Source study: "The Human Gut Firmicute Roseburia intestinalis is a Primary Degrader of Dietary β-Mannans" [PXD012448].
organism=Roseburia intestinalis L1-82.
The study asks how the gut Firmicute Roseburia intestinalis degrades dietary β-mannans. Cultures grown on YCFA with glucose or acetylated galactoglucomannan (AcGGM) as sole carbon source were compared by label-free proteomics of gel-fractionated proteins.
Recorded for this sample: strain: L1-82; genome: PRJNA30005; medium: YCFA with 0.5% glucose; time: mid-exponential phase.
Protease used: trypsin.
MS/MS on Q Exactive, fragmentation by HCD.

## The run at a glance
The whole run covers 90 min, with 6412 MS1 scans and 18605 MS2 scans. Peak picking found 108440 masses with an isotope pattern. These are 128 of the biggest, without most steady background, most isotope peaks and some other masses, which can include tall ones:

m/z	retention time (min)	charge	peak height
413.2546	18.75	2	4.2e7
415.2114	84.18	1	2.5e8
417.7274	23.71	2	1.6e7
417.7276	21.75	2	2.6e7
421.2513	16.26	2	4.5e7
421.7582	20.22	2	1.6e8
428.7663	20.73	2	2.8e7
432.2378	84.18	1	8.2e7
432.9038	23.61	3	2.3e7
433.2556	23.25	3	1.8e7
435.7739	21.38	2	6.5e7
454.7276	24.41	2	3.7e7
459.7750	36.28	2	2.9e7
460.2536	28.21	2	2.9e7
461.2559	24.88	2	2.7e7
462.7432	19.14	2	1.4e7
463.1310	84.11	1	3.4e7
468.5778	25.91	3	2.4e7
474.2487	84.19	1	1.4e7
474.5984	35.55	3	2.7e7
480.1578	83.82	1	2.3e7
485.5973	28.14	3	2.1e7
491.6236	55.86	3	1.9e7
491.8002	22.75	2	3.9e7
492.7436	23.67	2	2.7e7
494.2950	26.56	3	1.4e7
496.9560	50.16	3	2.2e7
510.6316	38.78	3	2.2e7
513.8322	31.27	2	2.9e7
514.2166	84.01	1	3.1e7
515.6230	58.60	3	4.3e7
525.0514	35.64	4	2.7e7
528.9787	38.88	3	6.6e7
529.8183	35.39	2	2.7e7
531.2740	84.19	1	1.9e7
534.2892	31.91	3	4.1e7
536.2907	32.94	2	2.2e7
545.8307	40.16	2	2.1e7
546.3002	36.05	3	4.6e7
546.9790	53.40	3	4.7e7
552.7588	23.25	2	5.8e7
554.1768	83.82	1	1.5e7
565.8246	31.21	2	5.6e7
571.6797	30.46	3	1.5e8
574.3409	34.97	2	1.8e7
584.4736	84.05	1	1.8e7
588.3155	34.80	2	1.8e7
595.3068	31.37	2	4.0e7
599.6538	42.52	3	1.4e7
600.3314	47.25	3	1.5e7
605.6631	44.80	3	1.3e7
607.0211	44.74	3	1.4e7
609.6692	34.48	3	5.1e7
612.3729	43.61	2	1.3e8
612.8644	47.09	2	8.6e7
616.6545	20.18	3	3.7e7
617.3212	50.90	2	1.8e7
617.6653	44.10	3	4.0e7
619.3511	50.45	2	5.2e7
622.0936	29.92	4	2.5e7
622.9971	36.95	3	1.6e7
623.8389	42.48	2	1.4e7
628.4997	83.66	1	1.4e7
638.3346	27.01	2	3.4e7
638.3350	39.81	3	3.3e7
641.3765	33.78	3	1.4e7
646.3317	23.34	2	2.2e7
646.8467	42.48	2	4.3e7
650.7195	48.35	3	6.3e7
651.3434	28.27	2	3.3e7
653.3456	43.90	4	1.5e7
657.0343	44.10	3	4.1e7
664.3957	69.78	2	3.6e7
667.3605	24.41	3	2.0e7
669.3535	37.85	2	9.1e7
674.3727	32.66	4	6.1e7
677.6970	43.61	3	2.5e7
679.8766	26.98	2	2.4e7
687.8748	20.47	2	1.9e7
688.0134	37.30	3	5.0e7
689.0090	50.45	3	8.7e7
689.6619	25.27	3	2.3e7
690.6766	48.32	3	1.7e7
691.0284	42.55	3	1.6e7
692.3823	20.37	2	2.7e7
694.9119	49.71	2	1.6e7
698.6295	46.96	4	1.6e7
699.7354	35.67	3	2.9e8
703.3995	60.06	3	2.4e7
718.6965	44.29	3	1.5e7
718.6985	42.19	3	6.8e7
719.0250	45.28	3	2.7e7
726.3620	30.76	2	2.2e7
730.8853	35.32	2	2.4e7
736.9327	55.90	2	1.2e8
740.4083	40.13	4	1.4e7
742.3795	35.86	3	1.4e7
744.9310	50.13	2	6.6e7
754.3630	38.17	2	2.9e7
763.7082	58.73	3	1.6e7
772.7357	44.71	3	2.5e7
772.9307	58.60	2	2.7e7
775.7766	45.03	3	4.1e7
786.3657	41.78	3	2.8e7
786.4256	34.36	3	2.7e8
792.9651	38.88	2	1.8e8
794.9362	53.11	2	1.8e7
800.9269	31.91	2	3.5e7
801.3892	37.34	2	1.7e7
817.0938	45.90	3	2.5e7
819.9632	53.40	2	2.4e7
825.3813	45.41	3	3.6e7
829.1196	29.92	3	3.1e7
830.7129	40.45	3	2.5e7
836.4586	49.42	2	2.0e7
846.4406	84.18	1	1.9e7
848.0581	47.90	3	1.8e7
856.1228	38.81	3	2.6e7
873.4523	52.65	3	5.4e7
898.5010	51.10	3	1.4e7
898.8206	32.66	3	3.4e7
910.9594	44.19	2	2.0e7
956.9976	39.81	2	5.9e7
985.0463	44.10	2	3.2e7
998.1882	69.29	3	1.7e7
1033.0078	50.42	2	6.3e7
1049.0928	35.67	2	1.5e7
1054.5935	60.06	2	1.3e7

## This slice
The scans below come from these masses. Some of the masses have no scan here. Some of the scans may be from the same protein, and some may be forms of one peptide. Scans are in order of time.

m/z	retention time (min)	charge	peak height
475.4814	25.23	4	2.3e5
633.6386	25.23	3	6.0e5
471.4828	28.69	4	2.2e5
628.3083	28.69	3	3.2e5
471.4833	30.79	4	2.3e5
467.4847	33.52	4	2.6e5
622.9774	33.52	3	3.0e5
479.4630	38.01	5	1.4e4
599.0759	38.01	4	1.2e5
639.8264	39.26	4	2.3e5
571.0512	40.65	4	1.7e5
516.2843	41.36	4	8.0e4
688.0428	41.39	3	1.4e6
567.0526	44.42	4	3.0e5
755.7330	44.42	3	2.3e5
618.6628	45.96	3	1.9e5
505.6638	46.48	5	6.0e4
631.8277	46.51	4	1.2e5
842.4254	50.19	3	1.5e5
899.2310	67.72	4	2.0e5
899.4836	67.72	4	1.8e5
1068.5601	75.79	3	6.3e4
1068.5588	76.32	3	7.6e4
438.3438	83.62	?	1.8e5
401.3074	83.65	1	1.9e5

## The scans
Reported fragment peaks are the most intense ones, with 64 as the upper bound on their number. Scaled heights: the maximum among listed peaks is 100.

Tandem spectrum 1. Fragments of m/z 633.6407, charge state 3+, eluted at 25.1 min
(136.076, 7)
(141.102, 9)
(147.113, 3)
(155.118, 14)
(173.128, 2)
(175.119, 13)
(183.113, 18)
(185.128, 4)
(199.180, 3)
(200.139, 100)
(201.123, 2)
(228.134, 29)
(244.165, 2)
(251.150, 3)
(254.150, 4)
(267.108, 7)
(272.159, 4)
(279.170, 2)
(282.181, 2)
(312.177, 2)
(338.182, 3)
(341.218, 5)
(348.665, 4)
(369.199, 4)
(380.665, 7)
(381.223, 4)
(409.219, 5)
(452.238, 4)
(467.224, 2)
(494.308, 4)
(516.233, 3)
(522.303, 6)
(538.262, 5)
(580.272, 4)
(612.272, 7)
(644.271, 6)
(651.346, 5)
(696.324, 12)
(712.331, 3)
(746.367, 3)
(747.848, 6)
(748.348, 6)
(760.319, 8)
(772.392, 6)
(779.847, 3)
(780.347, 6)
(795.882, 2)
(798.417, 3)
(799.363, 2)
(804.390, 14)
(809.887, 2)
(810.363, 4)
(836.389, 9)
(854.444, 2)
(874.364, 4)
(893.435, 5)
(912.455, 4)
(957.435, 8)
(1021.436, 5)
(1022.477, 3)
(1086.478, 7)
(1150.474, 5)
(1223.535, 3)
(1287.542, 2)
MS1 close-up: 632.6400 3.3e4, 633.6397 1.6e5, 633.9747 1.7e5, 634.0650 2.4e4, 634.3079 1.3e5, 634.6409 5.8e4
Ion assignments: internal-SL-CO at 173.128, y1 at 175.119, internal-SL-H2O at 183.113, internal-IA at 185.128, a2 at 200.139, internal-SL at 201.123, b2 at 228.134, internal-LH at 251.150, internal-IAS-H2O at 254.150, internal-HE at 267.108, internal-IAS at 272.159, y2 at 312.177, internal-SLH at 338.182, b3 at 341.218, y6-CH4SO++ at 348.665, y3 at 369.199, y6++ at 380.665, internal-ASLH at 409.219, y4-CH4SO at 452.238, internal-SLHE at 467.224, y4 at 516.233, y10-CH4SO++ at 612.272, y10++ at 644.271, y6-CH4SO at 696.324, y13-CH4SO++ at 747.848, y13-CH4SO++ isotope at 748.348, y6 at 760.319, y13++ at 779.847, y13++ isotope at 780.347, y14-CH4SO++ at 804.390, y7-CH4SO at 810.363, y14++ at 836.389, y7 at 874.364, y8-CH4SO at 957.435, y8 at 1021.436, y9-CH4SO at 1086.478, y9 at 1150.474, y10-CH4SO at 1223.535, y10 at 1287.542
Match: NIIASLHEFNPM(ox)M(ox)GHR
Certainty: very strong, 99%
From: Pyruvate, phosphate dikinase (ppdK, A0AAQ2UFV3)

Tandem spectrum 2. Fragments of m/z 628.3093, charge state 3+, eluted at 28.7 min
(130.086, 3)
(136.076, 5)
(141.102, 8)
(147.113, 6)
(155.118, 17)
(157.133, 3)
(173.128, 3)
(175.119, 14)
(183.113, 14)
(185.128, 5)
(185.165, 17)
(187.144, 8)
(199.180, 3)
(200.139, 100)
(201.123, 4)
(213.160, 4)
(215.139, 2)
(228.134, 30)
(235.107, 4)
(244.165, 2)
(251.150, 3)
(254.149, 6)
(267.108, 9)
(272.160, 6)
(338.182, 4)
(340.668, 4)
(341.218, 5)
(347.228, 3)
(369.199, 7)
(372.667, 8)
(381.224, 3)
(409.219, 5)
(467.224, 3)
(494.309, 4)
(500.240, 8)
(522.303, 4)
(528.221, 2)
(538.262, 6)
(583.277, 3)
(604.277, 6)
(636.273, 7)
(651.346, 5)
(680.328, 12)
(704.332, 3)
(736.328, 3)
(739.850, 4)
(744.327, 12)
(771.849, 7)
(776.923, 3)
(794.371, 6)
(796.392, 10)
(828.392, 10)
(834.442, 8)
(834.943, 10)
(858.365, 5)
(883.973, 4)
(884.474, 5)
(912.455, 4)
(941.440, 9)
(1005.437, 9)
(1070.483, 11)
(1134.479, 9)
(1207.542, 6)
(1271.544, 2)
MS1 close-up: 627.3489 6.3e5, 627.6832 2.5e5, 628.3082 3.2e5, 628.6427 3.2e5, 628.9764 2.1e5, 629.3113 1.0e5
Compared with scan 1, the neutral mass is about 15.99 Da lighter. Shared peaks include that scan's b2, b3, y1 and y3. Shifted by that mass, divided by the ion's charge: scan 1's y4 to 500.240, y6 to 744.327, y6++ to 372.667, y7 to 858.365, y8 to 1005.437.
Ion assignments: internal-IA-CO at 157.133, internal-SL-CO at 173.128, y1 at 175.119, internal-SL-H2O at 183.113, internal-IA at 185.128, a2 at 200.139, internal-SL at 201.123, b2 at 228.134, internal-LH at 251.150, internal-IAS-H2O at 254.149, internal-HE at 267.108, internal-IAS at 272.160, internal-SLH at 338.182, y6-CH4SO++ at 340.668, b3 at 341.218, y3 at 369.199, y6++ at 372.667, internal-ASLH at 409.219, internal-SLHE at 467.224, y4 at 500.240, internal-HEFN at 528.221, y5-CH4SO at 583.277, y10-CH4SO++ at 604.277, y10++ at 636.273, y6-CH4SO at 680.328, y12-CH4SO++ at 704.332, y12++ at 736.328, y13-CH4SO++ at 739.850, y6 at 744.327, y13++ at 771.849, y7-CH4SO at 794.371, y14-CH4SO++ at 796.392, y14++ at 828.392, y7 at 858.365, y8-CH4SO at 941.440, y8 at 1005.437, y9-CH4SO at 1070.483, y9 at 1134.479, y10-CH4SO at 1207.542, y10 at 1271.544
Match: NIIASLHEFNPM(ox)MGHR
Certainty: strong, 90%
Next best: NIIASLHEFNPMM(ox)GHR [very weak, 5%]
From: Pyruvate, phosphate dikinase (ppdK, A0AAQ2UFV3)

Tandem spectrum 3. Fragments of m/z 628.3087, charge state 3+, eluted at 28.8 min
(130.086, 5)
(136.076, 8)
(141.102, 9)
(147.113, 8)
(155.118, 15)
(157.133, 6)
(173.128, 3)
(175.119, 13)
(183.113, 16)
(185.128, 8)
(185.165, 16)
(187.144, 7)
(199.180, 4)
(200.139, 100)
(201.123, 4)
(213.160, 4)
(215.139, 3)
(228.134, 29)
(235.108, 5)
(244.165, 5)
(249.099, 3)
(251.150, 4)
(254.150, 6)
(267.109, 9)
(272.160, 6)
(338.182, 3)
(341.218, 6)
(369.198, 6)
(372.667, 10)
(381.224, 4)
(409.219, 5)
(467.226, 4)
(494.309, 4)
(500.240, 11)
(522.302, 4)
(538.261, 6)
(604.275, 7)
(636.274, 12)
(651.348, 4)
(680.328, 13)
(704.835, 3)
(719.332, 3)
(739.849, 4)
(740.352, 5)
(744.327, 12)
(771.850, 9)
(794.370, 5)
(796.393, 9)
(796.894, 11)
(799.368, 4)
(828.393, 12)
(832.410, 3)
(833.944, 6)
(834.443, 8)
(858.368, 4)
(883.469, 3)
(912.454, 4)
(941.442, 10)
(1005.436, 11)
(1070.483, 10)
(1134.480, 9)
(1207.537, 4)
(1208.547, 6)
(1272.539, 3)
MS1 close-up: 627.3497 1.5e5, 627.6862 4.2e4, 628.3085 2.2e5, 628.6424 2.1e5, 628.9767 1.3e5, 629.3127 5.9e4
The same precursor as scan 2 and at about the same time. Recurring here: that scan's y6, y6++, y7, y8, y9, y10++, y13++ and y14++.
Ion assignments: internal-IA-CO at 157.133, internal-SL-CO at 173.128, y1 at 175.119, internal-SL-H2O at 183.113, internal-IA at 185.128, a2 at 200.139, internal-SL at 201.123, b2 at 228.134, internal-HE-H2O at 249.099, internal-LH at 251.150, internal-IAS-H2O at 254.150, internal-HE at 267.109, internal-IAS at 272.160, internal-SLH at 338.182, b3 at 341.218, y3 at 369.198, y6++ at 372.667, internal-ASLH at 409.219, internal-SLHE at 467.226, y4 at 500.240, y10-CH4SO++ at 604.275, y10++ at 636.274, y6-CH4SO at 680.328, y13-CH4SO++ at 739.849, y13-CH4SO++ isotope at 740.352, y6 at 744.327, y13++ at 771.850, y7-CH4SO at 794.370, y14-CH4SO++ at 796.393, y14-CH4SO++ isotope at 796.894, y14++ at 828.393, y7 at 858.368, y8-CH4SO at 941.442, y8 at 1005.436, y9-CH4SO at 1070.483, y9 at 1134.480, y10-CH4SO at 1207.537, y10-CH4SO isotope at 1208.547
Match: NIIASLHEFNPM(ox)MGHR
Certainty: strong, 95%
Next best: NIIASLHEFNPMM(ox)GHR [very weak, 5%]
From: Pyruvate, phosphate dikinase (ppdK, A0AAQ2UFV3)

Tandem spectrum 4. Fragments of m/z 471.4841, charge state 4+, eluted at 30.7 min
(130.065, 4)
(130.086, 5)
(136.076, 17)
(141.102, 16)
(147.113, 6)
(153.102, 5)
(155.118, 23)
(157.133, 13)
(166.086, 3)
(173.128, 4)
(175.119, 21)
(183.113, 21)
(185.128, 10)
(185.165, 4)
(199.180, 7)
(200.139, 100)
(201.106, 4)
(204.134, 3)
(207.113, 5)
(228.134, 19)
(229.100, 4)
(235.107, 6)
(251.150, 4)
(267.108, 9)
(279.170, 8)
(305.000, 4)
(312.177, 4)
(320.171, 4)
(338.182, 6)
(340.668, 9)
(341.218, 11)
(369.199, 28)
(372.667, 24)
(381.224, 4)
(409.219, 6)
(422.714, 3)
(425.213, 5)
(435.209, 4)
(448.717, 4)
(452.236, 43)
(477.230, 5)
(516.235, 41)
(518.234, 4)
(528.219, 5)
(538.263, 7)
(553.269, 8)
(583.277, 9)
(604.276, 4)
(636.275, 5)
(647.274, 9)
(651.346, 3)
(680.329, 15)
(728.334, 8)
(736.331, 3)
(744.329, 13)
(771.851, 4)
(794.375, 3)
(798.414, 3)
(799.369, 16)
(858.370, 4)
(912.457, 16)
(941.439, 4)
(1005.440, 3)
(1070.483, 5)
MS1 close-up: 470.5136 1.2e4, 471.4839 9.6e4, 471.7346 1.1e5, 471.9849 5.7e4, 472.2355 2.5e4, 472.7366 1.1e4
Same neutral mass as scan 2, in a different charge state, but 2 min later. A modification may sit on another residue here, which would move the fragments between the two sites. The peaks in common include scan 2's y3, y6, y6++, y7, y8, y10++, y12++ and y13++.
Ion assignments: internal-IA-CO at 157.133, y1 at 175.119, internal-IA at 185.128, a2 at 200.139, internal-PM-CO at 201.106, b2 at 228.134, internal-PM at 229.100, internal-LH at 251.150, internal-HE at 267.108, y2 at 312.177, internal-SLH-H2O at 320.171, internal-SLH at 338.182, y6-CH4SO++ at 340.668, b3 at 341.218, y3 at 369.199, y6++ at 372.667, internal-ASLH at 409.219, y4-CH4SO at 452.236, y4 at 516.235, internal-HEFN at 528.219, y5-CH4SO at 583.277, y10-CH4SO++ at 604.276, y10++ at 636.275, y5 at 647.274, y6-CH4SO at 680.329, y12++ at 736.331, y6 at 744.329, y13++ at 771.851, y7-CH4SO at 794.375, y7 at 858.370, y8-CH4SO at 941.439, y8 at 1005.440, y9-CH4SO at 1070.483
Match: NIIASLHEFNPMM(ox)GHR
Certainty: moderate, 80%
Next best: NIIASLHEFNPM(ox)MGHR [very weak, 15%]
From: Pyruvate, phosphate dikinase (ppdK, A0AAQ2UFV3)

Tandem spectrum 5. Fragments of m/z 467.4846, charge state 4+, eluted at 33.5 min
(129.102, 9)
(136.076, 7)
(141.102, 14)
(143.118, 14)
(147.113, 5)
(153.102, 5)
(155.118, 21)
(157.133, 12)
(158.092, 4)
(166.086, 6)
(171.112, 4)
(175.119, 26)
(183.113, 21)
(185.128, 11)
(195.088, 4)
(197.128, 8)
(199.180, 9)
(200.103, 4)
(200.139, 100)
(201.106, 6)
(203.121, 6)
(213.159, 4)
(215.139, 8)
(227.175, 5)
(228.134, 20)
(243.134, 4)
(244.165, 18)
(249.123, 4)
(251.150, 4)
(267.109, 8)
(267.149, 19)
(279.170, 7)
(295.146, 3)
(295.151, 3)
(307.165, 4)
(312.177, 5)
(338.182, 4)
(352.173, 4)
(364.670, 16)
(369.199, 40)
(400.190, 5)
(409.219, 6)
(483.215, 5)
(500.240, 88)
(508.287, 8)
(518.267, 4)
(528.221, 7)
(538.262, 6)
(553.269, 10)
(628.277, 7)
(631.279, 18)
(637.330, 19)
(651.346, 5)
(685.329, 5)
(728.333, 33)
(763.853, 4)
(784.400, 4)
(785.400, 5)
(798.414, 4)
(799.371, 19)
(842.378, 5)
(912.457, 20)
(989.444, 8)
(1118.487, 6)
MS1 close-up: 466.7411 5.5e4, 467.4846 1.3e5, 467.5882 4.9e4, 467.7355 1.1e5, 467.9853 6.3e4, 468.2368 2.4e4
Compared with scan 3, the neutral mass is about 15.99 Da lighter. Recurring here: that scan's b2, y1, y3 and y4. Moved by the same mass, divided by the ion's charge: scan 3's y6 to 728.333, y6++ to 364.670, y7 to 842.378, y8 to 989.444, y9 to 1118.487.
Ion assignments: internal-IA-CO at 157.133, y1-NH3 at 158.092, y1 at 175.119, internal-IA at 185.128, internal-GH at 195.088, internal-II-CO at 199.180, a2 at 200.139, internal-II at 227.175, b2 at 228.134, internal-LH at 251.150, internal-HE at 267.109, y2-NH3 at 295.151, y2 at 312.177, internal-SLH at 338.182, y3-NH3 at 352.173, y6++ at 364.670, y3 at 369.199, internal-ASLH at 409.219, y4-NH3 at 483.215, y4 at 500.240, internal-HEFN at 528.221, y10++ at 628.277, y5 at 631.279, y6 at 728.333, y13++ at 763.853, y7 at 842.378, y8 at 989.444, y9 at 1118.487
Match: NIIASLHEFNPMMGHR
Certainty: very strong, 99%
From: Pyruvate, phosphate dikinase (ppdK, A0AAQ2UFV3)

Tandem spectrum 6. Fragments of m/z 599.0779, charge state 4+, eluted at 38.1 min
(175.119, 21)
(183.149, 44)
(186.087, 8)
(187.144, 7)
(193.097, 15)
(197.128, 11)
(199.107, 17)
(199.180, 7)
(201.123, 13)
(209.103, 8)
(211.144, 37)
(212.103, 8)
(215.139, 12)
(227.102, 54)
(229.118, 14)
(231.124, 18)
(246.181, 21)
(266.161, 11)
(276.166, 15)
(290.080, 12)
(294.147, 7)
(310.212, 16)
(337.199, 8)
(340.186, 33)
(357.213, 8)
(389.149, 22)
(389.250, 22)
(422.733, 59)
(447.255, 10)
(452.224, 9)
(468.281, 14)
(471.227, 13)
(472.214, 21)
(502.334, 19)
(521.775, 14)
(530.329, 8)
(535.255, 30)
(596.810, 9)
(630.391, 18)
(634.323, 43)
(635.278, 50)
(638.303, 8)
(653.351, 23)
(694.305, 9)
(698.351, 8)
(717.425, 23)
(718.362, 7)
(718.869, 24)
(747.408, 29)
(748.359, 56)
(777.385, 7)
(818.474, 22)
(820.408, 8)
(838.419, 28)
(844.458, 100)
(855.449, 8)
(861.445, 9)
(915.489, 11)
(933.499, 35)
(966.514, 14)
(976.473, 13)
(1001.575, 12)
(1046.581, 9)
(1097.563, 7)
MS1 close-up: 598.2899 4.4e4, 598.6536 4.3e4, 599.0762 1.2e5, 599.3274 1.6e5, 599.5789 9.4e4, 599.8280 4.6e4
Ion assignments: y2 at 246.181, b2 at 266.161, internal-PLV at 310.212, b3 at 337.199, internal-PEI at 340.186, y3-H2O at 357.213, internal-VC(cam)E at 389.149, y7++ at 422.733, b4 at 452.224, internal-KPEI at 468.281, internal-PEIM at 471.227, y4 at 535.255, b10++ at 596.810, y5 at 634.323, b5 at 638.303, b11++ at 653.351, internal-PLVC(cam)EV at 698.351, b12++ at 718.869, y6 at 747.408, b7-H2O at 820.408, b7 at 838.419, y7 at 844.458, b8 at 966.514
Match: KHADWTVKPEIMIPLVC(cam)EVK
Certainty: very strong, 99%
From: Pyruvate, phosphate dikinase (ppdK, A0AAQ2UFV3)
Probable second peptide in the scan: ERADYIIDTSQLLTR, 3+, precursor 598.65. Ions: y1 at 175.119, y2 at 276.166, y3 at 389.250, b4 at 472.214, y4 at 502.334, y5 at 630.391, b5 at 635.278, y6 at 717.425, b6 at 748.359, y7 at 818.474, b7 at 861.445, y8 at 933.499, b8 at 976.473, y9 at 1046.581

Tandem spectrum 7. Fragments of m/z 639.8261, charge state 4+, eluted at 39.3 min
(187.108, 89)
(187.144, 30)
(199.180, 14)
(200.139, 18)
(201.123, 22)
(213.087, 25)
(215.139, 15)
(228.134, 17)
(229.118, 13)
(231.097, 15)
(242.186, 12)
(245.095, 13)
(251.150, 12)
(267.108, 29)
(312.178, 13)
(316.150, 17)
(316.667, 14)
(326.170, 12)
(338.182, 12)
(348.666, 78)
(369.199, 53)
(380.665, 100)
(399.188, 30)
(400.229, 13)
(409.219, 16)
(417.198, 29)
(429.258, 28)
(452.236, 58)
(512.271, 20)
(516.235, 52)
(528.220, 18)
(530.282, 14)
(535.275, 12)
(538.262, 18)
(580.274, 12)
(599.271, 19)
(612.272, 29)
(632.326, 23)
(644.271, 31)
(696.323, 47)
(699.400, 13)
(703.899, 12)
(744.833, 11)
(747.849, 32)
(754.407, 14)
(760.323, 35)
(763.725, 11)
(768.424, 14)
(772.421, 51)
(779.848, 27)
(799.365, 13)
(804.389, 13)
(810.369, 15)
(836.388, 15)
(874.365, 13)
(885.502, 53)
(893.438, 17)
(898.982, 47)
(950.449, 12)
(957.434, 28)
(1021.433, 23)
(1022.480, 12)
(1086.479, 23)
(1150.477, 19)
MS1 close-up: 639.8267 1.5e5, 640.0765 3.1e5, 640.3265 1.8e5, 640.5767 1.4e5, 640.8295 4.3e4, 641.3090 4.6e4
Compared with scan 1, this peptide measures about 657.38 Da heavier. Shared peaks include scan 1's y6, y6++, y7, y8, y9, y10++, y13++ and y14++. Moved by the same mass: that scan's b2 to 885.502 (b8 here).
Ion assignments: b2 at 187.108, internal-TI-CO at 187.144, internal-NI-CO at 200.139, internal-SL at 201.123, internal-ET-H2O at 213.087, internal-TI at 215.139, internal-NI at 228.134, internal-VE at 229.118, internal-ET at 231.097, internal-IK at 242.186, internal-PM(ox) at 245.095, internal-LH at 251.150, internal-HE at 267.108, y2 at 312.178, b3 at 316.150, internal-SLH at 338.182, y6-CH4SO++ at 348.666, y3 at 369.199, y6++ at 380.665, b4-H2O at 399.188, internal-ASLH at 409.219, b4 at 417.198, y4-CH4SO at 452.236, b5-H2O at 512.271, y4 at 516.235, internal-HEFN at 528.220, b5 at 530.282, y5-CH4SO at 599.271, y10-CH4SO++ at 612.272, y10++ at 644.271, y6-CH4SO at 696.323, b13++ at 703.899, y13-CH4SO++ at 747.849, b7-H2O at 754.407, y6 at 760.323, b14++ at 768.424, b7 at 772.421, y13++ at 779.848, y14-CH4SO++ at 804.389, y7-CH4SO at 810.369, y14++ at 836.388, y7 at 874.365, b8 at 885.502, b16++ at 898.982, y8-CH4SO at 957.434, y8 at 1021.433, y9-CH4SO at 1086.479, y9 at 1150.477
Match: SVETIKNIIASLHEFNPM(ox)M(ox)GHR
Certainty: very strong, 99%
From: Pyruvate, phosphate dikinase (ppdK, A0AAQ2UFV3)

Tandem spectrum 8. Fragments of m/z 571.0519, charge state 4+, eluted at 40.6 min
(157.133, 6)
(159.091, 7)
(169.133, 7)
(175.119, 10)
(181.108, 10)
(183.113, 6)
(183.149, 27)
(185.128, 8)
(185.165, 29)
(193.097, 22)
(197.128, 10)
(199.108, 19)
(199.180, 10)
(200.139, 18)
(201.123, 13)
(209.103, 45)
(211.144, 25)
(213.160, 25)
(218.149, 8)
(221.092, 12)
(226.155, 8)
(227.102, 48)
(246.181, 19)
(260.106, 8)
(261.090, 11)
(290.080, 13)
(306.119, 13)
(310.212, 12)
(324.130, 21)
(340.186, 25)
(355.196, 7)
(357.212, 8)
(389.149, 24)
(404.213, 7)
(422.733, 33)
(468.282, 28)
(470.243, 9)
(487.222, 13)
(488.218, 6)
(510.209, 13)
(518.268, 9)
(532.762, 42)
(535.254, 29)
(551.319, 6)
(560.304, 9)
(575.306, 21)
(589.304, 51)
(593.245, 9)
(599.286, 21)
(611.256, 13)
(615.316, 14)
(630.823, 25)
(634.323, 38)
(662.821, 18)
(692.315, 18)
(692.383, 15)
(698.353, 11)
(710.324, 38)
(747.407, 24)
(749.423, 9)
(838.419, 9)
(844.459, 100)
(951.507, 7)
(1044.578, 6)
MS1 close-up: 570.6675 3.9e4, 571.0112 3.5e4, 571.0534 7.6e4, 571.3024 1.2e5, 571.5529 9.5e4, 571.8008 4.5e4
Against scan 6, the neutral mass is about 112.10 Da lighter. Recurring here: scan 6's y2, y4, y5, y6, y7 and y7++. Moved by the same mass, divided by the ion's charge: that scan's b12++ to 662.821 (b11++ here).
Ion assignments: Imm-W at 159.091, a2 at 181.108, internal-TV-H2O at 183.113, internal-IP-CO at 183.149, internal-LV-CO at 185.165, internal-PE-CO at 199.108, internal-TV at 201.123, b2 at 209.103, internal-IP at 211.144, internal-LV at 213.160, internal-KP at 226.155, internal-PE at 227.102, y2 at 246.181, internal-VC(cam) at 260.106, internal-C(cam)E at 290.080, b3-H2O at 306.119, internal-PLV at 310.212, b3 at 324.130, internal-PEI at 340.186, internal-KPE at 355.196, y3-H2O at 357.212, internal-VC(cam)E at 389.149, y7++ at 422.733, internal-KPEI at 468.282, internal-PLVC(cam) at 470.243, internal-PEIM(ox) at 487.222, internal-VC(cam)EV at 488.218, b4 at 510.209, b9++ at 532.762, y4 at 535.254, b10++ at 589.304, b5-H2O at 593.245, internal-PLVC(cam)E at 599.286, b5 at 611.256, y5 at 634.323, b11++ at 662.821, b6-H2O at 692.315, internal-PLVC(cam)EV at 698.353, b6 at 710.324, y6 at 747.407, b7 at 838.419, y7 at 844.459
Match: HADWTVKPEIM(ox)IPLVC(cam)EVK
Certainty: very strong, 99%
From: Pyruvate, phosphate dikinase (ppdK, A0AAQ2UFV3)

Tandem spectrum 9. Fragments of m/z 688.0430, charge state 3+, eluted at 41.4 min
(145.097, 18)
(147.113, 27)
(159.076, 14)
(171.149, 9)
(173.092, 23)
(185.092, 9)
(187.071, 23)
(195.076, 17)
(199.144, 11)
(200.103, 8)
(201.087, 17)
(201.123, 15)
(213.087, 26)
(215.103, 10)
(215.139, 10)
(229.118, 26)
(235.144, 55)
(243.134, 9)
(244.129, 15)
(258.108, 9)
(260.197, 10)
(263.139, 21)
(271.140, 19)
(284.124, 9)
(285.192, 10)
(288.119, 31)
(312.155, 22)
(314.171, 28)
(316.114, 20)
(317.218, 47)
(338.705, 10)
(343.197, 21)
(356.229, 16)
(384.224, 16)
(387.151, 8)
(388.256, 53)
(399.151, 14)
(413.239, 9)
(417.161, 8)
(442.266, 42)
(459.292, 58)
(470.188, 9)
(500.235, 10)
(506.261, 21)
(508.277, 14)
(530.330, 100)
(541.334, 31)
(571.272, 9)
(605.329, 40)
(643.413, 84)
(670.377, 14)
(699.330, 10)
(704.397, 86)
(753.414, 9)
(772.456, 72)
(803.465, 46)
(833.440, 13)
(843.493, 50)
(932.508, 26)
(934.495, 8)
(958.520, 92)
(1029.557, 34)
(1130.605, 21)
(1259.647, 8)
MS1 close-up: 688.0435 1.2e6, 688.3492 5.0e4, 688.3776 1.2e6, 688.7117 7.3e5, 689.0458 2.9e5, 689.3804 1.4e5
Ion assignments: internal-TA-CO at 145.097, y1 at 147.113, internal-AD-CO at 159.076, internal-VV-CO at 171.149, internal-TA at 173.092, internal-AD at 187.071, internal-VV at 199.144, internal-AAG at 200.103, internal-AE at 201.087, internal-VE-CO at 201.123, internal-DV at 215.103, internal-EI-CO at 215.139, internal-VE at 229.118, a2 at 235.144, internal-EI at 243.134, internal-KD at 244.129, internal-ADA at 258.108, y2 at 260.197, b2 at 263.139, internal-AAAG at 271.140, internal-TAD at 288.119, internal-DVV at 314.171, internal-DAE at 316.114, y3 at 317.218, internal-VKD at 343.197, internal-ADAE at 387.151, y4 at 388.256, internal-DVVV at 413.239, internal-ETAD at 417.161, y5-NH3 at 442.266, y5 at 459.292, b4 at 506.261, b9-H2O++ at 508.277, y6 at 530.330, b5 at 605.329, y7 at 643.413, b6 at 704.397, y8 at 772.456, b7 at 803.465, y9 at 843.493, b8 at 932.508, y10 at 958.520, y11 at 1029.557, y12 at 1130.605, y13 at 1259.647
Match: YVKDVVVETADAEIAAAGIK
Certainty: very strong, 99%
From: Pyruvate, phosphate dikinase (ppdK, A0AAQ2UFV3)

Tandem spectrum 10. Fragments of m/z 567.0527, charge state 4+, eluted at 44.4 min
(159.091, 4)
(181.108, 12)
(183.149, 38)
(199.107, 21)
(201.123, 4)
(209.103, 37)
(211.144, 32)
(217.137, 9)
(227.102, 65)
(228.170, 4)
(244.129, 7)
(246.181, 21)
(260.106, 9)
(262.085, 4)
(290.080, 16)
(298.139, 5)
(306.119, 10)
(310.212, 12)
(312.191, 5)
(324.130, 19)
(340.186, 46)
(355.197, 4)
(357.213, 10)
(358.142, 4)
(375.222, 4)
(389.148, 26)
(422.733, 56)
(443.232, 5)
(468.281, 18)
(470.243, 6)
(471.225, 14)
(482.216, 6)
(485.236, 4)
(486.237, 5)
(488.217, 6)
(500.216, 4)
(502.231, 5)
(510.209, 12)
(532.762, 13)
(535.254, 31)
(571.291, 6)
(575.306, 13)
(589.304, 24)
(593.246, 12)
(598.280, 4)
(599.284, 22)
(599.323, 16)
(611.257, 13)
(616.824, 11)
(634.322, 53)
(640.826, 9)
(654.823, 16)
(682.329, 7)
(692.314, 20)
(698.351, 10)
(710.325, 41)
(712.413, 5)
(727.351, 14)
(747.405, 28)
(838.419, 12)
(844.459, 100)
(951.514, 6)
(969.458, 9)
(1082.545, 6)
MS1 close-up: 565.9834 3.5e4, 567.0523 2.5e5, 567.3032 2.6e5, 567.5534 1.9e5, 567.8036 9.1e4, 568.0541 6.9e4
Relative to scan 8, this peptide measures about 16.00 Da lighter. The peaks in common include scan 8's b9++, b10++, y2, y4, y5, y6, y7 and y7++. Shifted by that mass, divided by the ion's charge: that scan's b11++ to 654.823.
Ion assignments: Imm-W at 159.091, a2 at 181.108, internal-IP-CO at 183.149, internal-PE-CO at 199.107, internal-TV at 201.123, b2 at 209.103, internal-IP at 211.144, internal-PE at 227.102, y2-H2O at 228.170, y2 at 246.181, internal-VC(cam) at 260.106, internal-C(cam)E-CO at 262.085, internal-C(cam)E at 290.080, b3-H2O at 306.119, internal-PLV at 310.212, b3 at 324.130, internal-PEI at 340.186, internal-KPE at 355.197, y3-H2O at 357.213, y3 at 375.222, internal-VC(cam)E at 389.148, y7++ at 422.733, internal-KPEI at 468.281, internal-PLVC(cam) at 470.243, internal-PEIM at 471.225, a4 at 482.216, internal-VC(cam)EV at 488.217, internal-DWTV at 502.231, b4 at 510.209, b9++ at 532.762, y4 at 535.254, b10++ at 589.304, b5-H2O at 593.246, internal-PLVC(cam)E at 599.284, b5 at 611.257, y5 at 634.322, b11++ at 654.823, a6 at 682.329, b6-H2O at 692.314, internal-PLVC(cam)EV at 698.351, b6 at 710.325, y6 at 747.405, b7 at 838.419, y7 at 844.459
Match: HADWTVKPEIMIPLVC(cam)EVK
Certainty: very strong, 99%
From: Pyruvate, phosphate dikinase (ppdK, A0AAQ2UFV3)

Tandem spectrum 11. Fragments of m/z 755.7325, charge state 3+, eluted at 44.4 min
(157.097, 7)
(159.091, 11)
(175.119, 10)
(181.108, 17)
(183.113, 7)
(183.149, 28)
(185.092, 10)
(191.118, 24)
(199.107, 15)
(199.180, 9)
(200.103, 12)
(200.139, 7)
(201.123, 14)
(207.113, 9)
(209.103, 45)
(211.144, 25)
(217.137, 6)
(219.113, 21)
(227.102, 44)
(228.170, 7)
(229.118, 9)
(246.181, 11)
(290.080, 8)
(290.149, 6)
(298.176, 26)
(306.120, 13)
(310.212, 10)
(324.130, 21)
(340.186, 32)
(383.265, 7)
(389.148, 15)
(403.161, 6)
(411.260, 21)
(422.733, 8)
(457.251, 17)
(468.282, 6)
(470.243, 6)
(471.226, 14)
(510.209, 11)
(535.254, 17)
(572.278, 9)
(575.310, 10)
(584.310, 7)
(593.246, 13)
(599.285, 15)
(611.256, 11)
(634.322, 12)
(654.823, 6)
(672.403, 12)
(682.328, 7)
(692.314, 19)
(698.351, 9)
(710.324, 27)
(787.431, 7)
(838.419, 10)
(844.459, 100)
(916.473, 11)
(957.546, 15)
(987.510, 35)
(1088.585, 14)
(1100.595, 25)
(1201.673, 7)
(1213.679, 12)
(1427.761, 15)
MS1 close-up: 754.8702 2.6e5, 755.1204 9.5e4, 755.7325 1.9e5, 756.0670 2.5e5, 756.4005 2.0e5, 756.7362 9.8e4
Same neutral mass as scan 10, in a different charge state and at about the same time. Recurring here: that scan's b6, b7, b11++, y2, y4, y5, y7 and y7++.
Ion assignments: Imm-W at 159.091, a2 at 181.108, internal-TV-H2O at 183.113, internal-IP-CO at 183.149, internal-PE-CO at 199.107, internal-TV at 201.123, b2 at 209.103, internal-IP at 211.144, internal-PE at 227.102, y2-H2O at 228.170, internal-EV at 229.118, y2 at 246.181, internal-C(cam)E at 290.080, b3-H2O at 306.120, internal-PLV at 310.212, b3 at 324.130, internal-PEI at 340.186, internal-VC(cam)E at 389.148, internal-DWT at 403.161, y7++ at 422.733, internal-KPEI at 468.282, internal-PLVC(cam) at 470.243, internal-PEIM at 471.226, b4 at 510.209, y4 at 535.254, internal-PEIMI at 584.310, b5-H2O at 593.246, internal-PLVC(cam)E at 599.285, b5 at 611.256, y5 at 634.322, b11++ at 654.823, a6 at 682.328, b6-H2O at 692.314, internal-PLVC(cam)EV at 698.351, b6 at 710.324, b7 at 838.419, y7 at 844.459, y8 at 957.546, y9 at 1088.585, y10 at 1201.673, y12 at 1427.761
Match: HADWTVKPEIMIPLVC(cam)EVK
Certainty: very strong, 99%
From: Pyruvate, phosphate dikinase (ppdK, A0AAQ2UFV3)

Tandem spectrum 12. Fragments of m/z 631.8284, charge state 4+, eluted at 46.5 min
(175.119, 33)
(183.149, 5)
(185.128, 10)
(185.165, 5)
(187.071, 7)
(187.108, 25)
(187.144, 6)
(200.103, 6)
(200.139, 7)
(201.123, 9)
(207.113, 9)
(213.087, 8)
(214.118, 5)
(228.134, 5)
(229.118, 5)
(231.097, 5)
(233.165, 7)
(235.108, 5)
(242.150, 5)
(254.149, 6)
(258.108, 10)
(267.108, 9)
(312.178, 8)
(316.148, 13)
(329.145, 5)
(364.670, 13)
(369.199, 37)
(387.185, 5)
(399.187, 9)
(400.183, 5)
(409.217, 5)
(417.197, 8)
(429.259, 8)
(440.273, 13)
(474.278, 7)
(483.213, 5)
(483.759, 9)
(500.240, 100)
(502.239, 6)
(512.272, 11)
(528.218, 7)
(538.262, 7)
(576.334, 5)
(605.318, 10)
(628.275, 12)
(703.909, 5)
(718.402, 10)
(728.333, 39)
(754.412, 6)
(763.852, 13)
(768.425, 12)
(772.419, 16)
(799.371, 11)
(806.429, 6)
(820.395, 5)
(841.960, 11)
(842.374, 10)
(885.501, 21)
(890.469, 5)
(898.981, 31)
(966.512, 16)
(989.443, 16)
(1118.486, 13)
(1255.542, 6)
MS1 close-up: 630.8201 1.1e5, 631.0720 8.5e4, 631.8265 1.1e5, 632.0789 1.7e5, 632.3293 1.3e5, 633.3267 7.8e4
Against scan 7, the neutral mass is about 31.99 Da lighter. Recurring here: scan 7's b4, b7, b8, b13++, b14++, b16++, y2 and y3. Shifted by that mass, divided by the ion's charge: scan 7's y6 to 728.333, y6++ to 364.670, y7 to 842.374, y8 to 989.443, y9 to 1118.486.
Ion assignments: y1 at 175.119, internal-IA at 185.128, b2 at 187.108, internal-NI-CO at 200.139, internal-SL at 201.123, internal-ET-H2O at 213.087, internal-NI at 228.134, internal-VE at 229.118, internal-ET at 231.097, internal-HE at 267.108, y2 at 312.178, b3 at 316.148, y6++ at 364.670, y3 at 369.199, b4-H2O at 399.187, internal-ASLH at 409.217, b4 at 417.197, y4-NH3 at 483.213, y4 at 500.240, b5-H2O at 512.272, internal-HEFN at 528.218, y10++ at 628.275, b13++ at 703.909, y6 at 728.333, b7-H2O at 754.412, y13++ at 763.852, b14++ at 768.425, b7 at 772.419, y14++ at 820.395, b15++ at 841.960, y7 at 842.374, b8 at 885.501, b16-NH3++ at 890.469, b16++ at 898.981, y8 at 989.443, y9 at 1118.486, y10 at 1255.542
Match: SVETIKNIIASLHEFNPMMGHR
Certainty: very strong, 99%
From: Pyruvate, phosphate dikinase (ppdK, A0AAQ2UFV3)

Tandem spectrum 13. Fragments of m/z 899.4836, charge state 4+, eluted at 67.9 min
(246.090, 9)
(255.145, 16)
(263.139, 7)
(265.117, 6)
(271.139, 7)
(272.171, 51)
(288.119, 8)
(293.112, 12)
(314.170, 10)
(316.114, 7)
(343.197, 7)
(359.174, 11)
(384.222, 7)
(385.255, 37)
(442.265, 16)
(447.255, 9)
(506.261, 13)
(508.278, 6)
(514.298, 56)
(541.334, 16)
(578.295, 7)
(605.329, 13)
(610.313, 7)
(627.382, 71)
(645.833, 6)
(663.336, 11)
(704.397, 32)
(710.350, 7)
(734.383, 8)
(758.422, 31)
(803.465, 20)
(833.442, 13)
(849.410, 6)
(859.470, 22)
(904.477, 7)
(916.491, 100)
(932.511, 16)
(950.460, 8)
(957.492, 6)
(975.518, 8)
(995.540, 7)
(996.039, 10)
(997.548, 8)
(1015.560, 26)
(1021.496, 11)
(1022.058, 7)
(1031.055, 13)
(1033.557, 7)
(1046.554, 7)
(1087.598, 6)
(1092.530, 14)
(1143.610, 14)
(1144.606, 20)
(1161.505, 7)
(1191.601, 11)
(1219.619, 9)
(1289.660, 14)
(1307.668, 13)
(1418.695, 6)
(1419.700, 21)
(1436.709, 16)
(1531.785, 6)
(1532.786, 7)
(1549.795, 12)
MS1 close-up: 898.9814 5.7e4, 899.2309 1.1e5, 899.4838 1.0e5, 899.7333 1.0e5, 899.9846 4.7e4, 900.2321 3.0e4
Ion assignments: y2-NH3 at 255.145, b2 at 263.139, internal-EY-CO at 265.117, internal-AAAG at 271.139, y2 at 272.171, internal-TAD at 288.119, internal-EY at 293.112, internal-DVV at 314.170, internal-DAE at 316.114, internal-VKD at 343.197, y3 at 385.255, internal-VKDV at 442.265, b4 at 506.261, y4 at 514.298, b5 at 605.329, b11++ at 610.313, y5 at 627.382, b12++ at 645.833, b6 at 704.397, b13++ at 710.350, y6 at 758.422, b7 at 803.465, y31++++ at 833.442, y7 at 859.470, y8 at 916.491, b8 at 932.511, y18++ at 995.540, y18++ isotope at 996.039, y9-H2O at 997.548, y9 at 1015.560, y19-H2O++ at 1022.058, y19++ at 1031.055, b9 at 1033.557, y20++ at 1087.598, b22++ at 1143.610, y10 at 1144.606, b11 at 1219.619, b24++ at 1289.660, y11 at 1307.668, y12-H2O at 1418.695, b13 at 1419.700, y12 at 1436.709, y13-H2O at 1531.785, b14 at 1532.786, y13 at 1549.795
Match: YVKDVVVETADAEIAAAGIKLEYEVGTMIEIPR via the M+2 peak
Certainty: very strong, 99%
From: Pyruvate, phosphate dikinase (ppdK, A0AAQ2UFV3)

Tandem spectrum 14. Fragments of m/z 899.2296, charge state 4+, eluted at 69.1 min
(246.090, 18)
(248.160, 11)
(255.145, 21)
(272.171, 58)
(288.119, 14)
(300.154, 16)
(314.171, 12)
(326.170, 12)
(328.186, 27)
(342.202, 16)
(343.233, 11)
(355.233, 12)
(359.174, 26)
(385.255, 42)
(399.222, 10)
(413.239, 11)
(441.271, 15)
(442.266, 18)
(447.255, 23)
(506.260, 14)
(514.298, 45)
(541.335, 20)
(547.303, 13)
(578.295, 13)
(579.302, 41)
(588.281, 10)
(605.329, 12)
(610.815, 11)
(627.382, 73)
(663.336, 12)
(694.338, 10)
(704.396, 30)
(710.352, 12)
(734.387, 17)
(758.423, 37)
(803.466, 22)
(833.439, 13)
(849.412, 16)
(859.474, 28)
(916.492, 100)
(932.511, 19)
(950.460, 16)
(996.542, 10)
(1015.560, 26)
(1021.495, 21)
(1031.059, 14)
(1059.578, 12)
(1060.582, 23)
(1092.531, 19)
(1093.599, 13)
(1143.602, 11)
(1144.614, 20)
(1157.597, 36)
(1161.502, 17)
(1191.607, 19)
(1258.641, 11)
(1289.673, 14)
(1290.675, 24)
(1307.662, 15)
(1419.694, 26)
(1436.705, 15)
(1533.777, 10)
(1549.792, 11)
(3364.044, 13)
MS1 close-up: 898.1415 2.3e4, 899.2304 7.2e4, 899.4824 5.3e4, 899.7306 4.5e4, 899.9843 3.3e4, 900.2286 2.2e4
Ion assignments: y2-NH3 at 255.145, y2 at 272.171, internal-TAD at 288.119, internal-DVV at 314.171, internal-VVE at 328.186, y3 at 385.255, internal-DVVV at 413.239, internal-VKDV at 442.266, b4 at 506.260, y4 at 514.298, b5 at 605.329, y5 at 627.382, b6 at 704.396, b13++ at 710.352, y6 at 758.423, b7 at 803.466, y31++++ at 833.439, y7 at 859.474, y8 at 916.492, b8 at 932.511, y9 at 1015.560, y19++ at 1031.059, b22++ at 1143.602, y10 at 1144.614, b24++ at 1289.673, y11 at 1307.662, b13 at 1419.694, y12 at 1436.705, y13 at 1549.792
Match: YVKDVVVETADAEIAAAGIKLEYEVGTMIEIPR via the M+1 peak
Certainty: very strong, 99%
From: Pyruvate, phosphate dikinase (ppdK, A0AAQ2UFV3)

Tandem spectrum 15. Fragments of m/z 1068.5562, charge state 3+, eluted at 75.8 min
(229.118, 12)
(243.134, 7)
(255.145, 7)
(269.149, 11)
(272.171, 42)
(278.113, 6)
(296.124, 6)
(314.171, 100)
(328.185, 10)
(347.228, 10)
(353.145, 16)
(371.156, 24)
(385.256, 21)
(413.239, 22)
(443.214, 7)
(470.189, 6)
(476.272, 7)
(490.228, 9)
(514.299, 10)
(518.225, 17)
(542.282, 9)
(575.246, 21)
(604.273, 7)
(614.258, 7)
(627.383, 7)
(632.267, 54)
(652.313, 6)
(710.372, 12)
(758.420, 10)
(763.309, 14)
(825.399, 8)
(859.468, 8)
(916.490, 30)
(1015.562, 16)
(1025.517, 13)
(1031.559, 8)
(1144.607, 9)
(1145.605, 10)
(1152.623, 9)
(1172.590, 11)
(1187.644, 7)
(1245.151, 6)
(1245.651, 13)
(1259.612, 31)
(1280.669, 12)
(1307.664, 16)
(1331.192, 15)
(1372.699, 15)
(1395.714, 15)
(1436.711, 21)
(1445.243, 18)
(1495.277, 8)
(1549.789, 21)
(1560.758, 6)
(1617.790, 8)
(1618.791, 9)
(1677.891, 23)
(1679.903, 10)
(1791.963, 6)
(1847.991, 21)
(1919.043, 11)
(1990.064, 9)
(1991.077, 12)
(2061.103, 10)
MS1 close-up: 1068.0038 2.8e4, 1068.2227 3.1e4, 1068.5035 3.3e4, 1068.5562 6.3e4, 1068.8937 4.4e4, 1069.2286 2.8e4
Ion assignments: internal-VE at 229.118, internal-EI at 243.134, y2-NH3 at 255.145, y2 at 272.171, b3 at 314.171, internal-VVE at 328.185, y3 at 385.256, b4 at 413.239, y4 at 514.299, b5 at 542.282, y5 at 627.383, y6 at 758.420, y7 at 859.468, y8 at 916.490, y9 at 1015.562, y10 at 1144.607, y10 isotope at 1145.605, b23++ at 1172.590, y22++ at 1187.644, y23++ at 1245.151, y23++ isotope at 1245.651, y24++ at 1280.669, y11 at 1307.664, y25++ at 1331.192, y26++ at 1395.714, y12 at 1436.711, y27++ at 1445.243, y13 at 1549.789, y14 at 1677.891, y16 at 1847.991, y17 at 1919.043, y18 at 1990.064, y18 isotope at 1991.077, y19 at 2061.103
Match: DVVVETADAEIAAAGIKLEYEVGTMIEIPR via the M+1 peak
Certainty: very strong, 99%
From: Pyruvate, phosphate dikinase (ppdK, A0AAQ2UFV3)

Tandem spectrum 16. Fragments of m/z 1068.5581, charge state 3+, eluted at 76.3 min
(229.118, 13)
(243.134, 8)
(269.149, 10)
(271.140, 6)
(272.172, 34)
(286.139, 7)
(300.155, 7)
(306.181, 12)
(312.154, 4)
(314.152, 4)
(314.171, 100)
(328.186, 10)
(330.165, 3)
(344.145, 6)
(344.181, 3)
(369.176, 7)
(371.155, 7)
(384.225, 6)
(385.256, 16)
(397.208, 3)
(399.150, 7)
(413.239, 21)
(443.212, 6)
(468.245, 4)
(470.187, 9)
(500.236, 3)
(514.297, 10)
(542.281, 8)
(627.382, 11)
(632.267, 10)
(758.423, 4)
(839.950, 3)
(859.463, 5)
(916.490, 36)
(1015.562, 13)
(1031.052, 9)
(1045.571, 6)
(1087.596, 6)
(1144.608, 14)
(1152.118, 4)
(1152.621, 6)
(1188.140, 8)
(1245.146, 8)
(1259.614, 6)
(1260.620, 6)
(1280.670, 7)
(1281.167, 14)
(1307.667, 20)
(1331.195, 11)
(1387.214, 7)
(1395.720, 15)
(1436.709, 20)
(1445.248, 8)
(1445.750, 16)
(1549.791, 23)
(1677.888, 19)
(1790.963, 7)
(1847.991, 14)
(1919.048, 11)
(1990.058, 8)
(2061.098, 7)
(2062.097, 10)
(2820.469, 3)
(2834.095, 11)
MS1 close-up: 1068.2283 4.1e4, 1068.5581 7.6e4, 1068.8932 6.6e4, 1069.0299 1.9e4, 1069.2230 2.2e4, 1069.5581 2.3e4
Ion assignments: internal-VE at 229.118, internal-EI at 243.134, internal-AAAG at 271.140, y2 at 272.172, internal-EVG at 286.139, internal-VET-H2O at 312.154, b3 at 314.171, internal-VVE at 328.186, internal-VET at 330.165, y3 at 385.256, b4 at 413.239, y4 at 514.297, b5 at 542.281, y5 at 627.382, y6 at 758.423, y7 at 859.463, y8 at 916.490, y9 at 1015.562, y19++ at 1031.052, y20++ at 1087.596, y10 at 1144.608, y21++ at 1152.118, y21++ isotope at 1152.621, y23++ at 1245.146, y24++ at 1280.670, y24++ isotope at 1281.167, y11 at 1307.667, y25++ at 1331.195, y26++ at 1395.720, y12 at 1436.709, y27++ at 1445.248, y27++ isotope at 1445.750, y13 at 1549.791, y14 at 1677.888, y15 at 1790.963, y16 at 1847.991, y18 at 1990.058, y19 at 2061.098, y19 isotope at 2062.097
Match: DVVVETADAEIAAAGIKLEYEVGTMIEIPR via the M+1 peak
Certainty: very strong, 99%
From: Pyruvate, phosphate dikinase (ppdK, A0AAQ2UFV3)

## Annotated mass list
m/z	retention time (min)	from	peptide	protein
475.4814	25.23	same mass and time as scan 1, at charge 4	NIIASLHEFNPM(ox)M(ox)GHR	ppdK
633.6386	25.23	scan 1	NIIASLHEFNPM(ox)M(ox)GHR	ppdK
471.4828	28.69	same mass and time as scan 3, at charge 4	NIIASLHEFNPM(ox)MGHR (site uncertain)	ppdK
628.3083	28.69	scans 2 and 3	NIIASLHEFNPM(ox)MGHR (site uncertain)	ppdK
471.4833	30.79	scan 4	NIIASLHEFNPMM(ox)GHR (site uncertain)	ppdK
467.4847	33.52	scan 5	NIIASLHEFNPMMGHR	ppdK
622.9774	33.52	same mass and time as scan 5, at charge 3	NIIASLHEFNPMMGHR	ppdK
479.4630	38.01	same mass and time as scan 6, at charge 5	KHADWTVKPEIMIPLVC(cam)EVK	ppdK
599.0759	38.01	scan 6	KHADWTVKPEIMIPLVC(cam)EVK	ppdK
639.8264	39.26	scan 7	SVETIKNIIASLHEFNPM(ox)M(ox)GHR	ppdK
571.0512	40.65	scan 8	HADWTVKPEIM(ox)IPLVC(cam)EVK	ppdK
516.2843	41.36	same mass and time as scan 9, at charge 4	YVKDVVVETADAEIAAAGIK	ppdK
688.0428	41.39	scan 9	YVKDVVVETADAEIAAAGIK	ppdK
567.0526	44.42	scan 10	HADWTVKPEIMIPLVC(cam)EVK	ppdK
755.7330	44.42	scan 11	HADWTVKPEIMIPLVC(cam)EVK	ppdK
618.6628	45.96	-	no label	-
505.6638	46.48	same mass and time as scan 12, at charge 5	SVETIKNIIASLHEFNPMMGHR	ppdK
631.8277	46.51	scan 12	SVETIKNIIASLHEFNPMMGHR	ppdK
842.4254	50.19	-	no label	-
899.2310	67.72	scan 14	YVKDVVVETADAEIAAAGIKLEYEVGTMIEIPR via the M+1 peak	ppdK
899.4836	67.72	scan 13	YVKDVVVETADAEIAAAGIKLEYEVGTMIEIPR via the M+2 peak	ppdK
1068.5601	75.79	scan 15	DVVVETADAEIAAAGIKLEYEVGTMIEIPR via the M+1 peak	ppdK
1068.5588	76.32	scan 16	DVVVETADAEIAAAGIKLEYEVGTMIEIPR via the M+1 peak	ppdK
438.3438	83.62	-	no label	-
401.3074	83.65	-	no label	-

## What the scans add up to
- Scans 1, 2, 3, 4, 5, 6, 7, 8, 9, 10, 11, 12, 13, 14, 15 and 16: 7 peptides of Pyruvate, phosphate dikinase (ppdK, A0AAQ2UFV3). These scans cover residues 647-668, 697-716 and 720-752 of its 880 residues.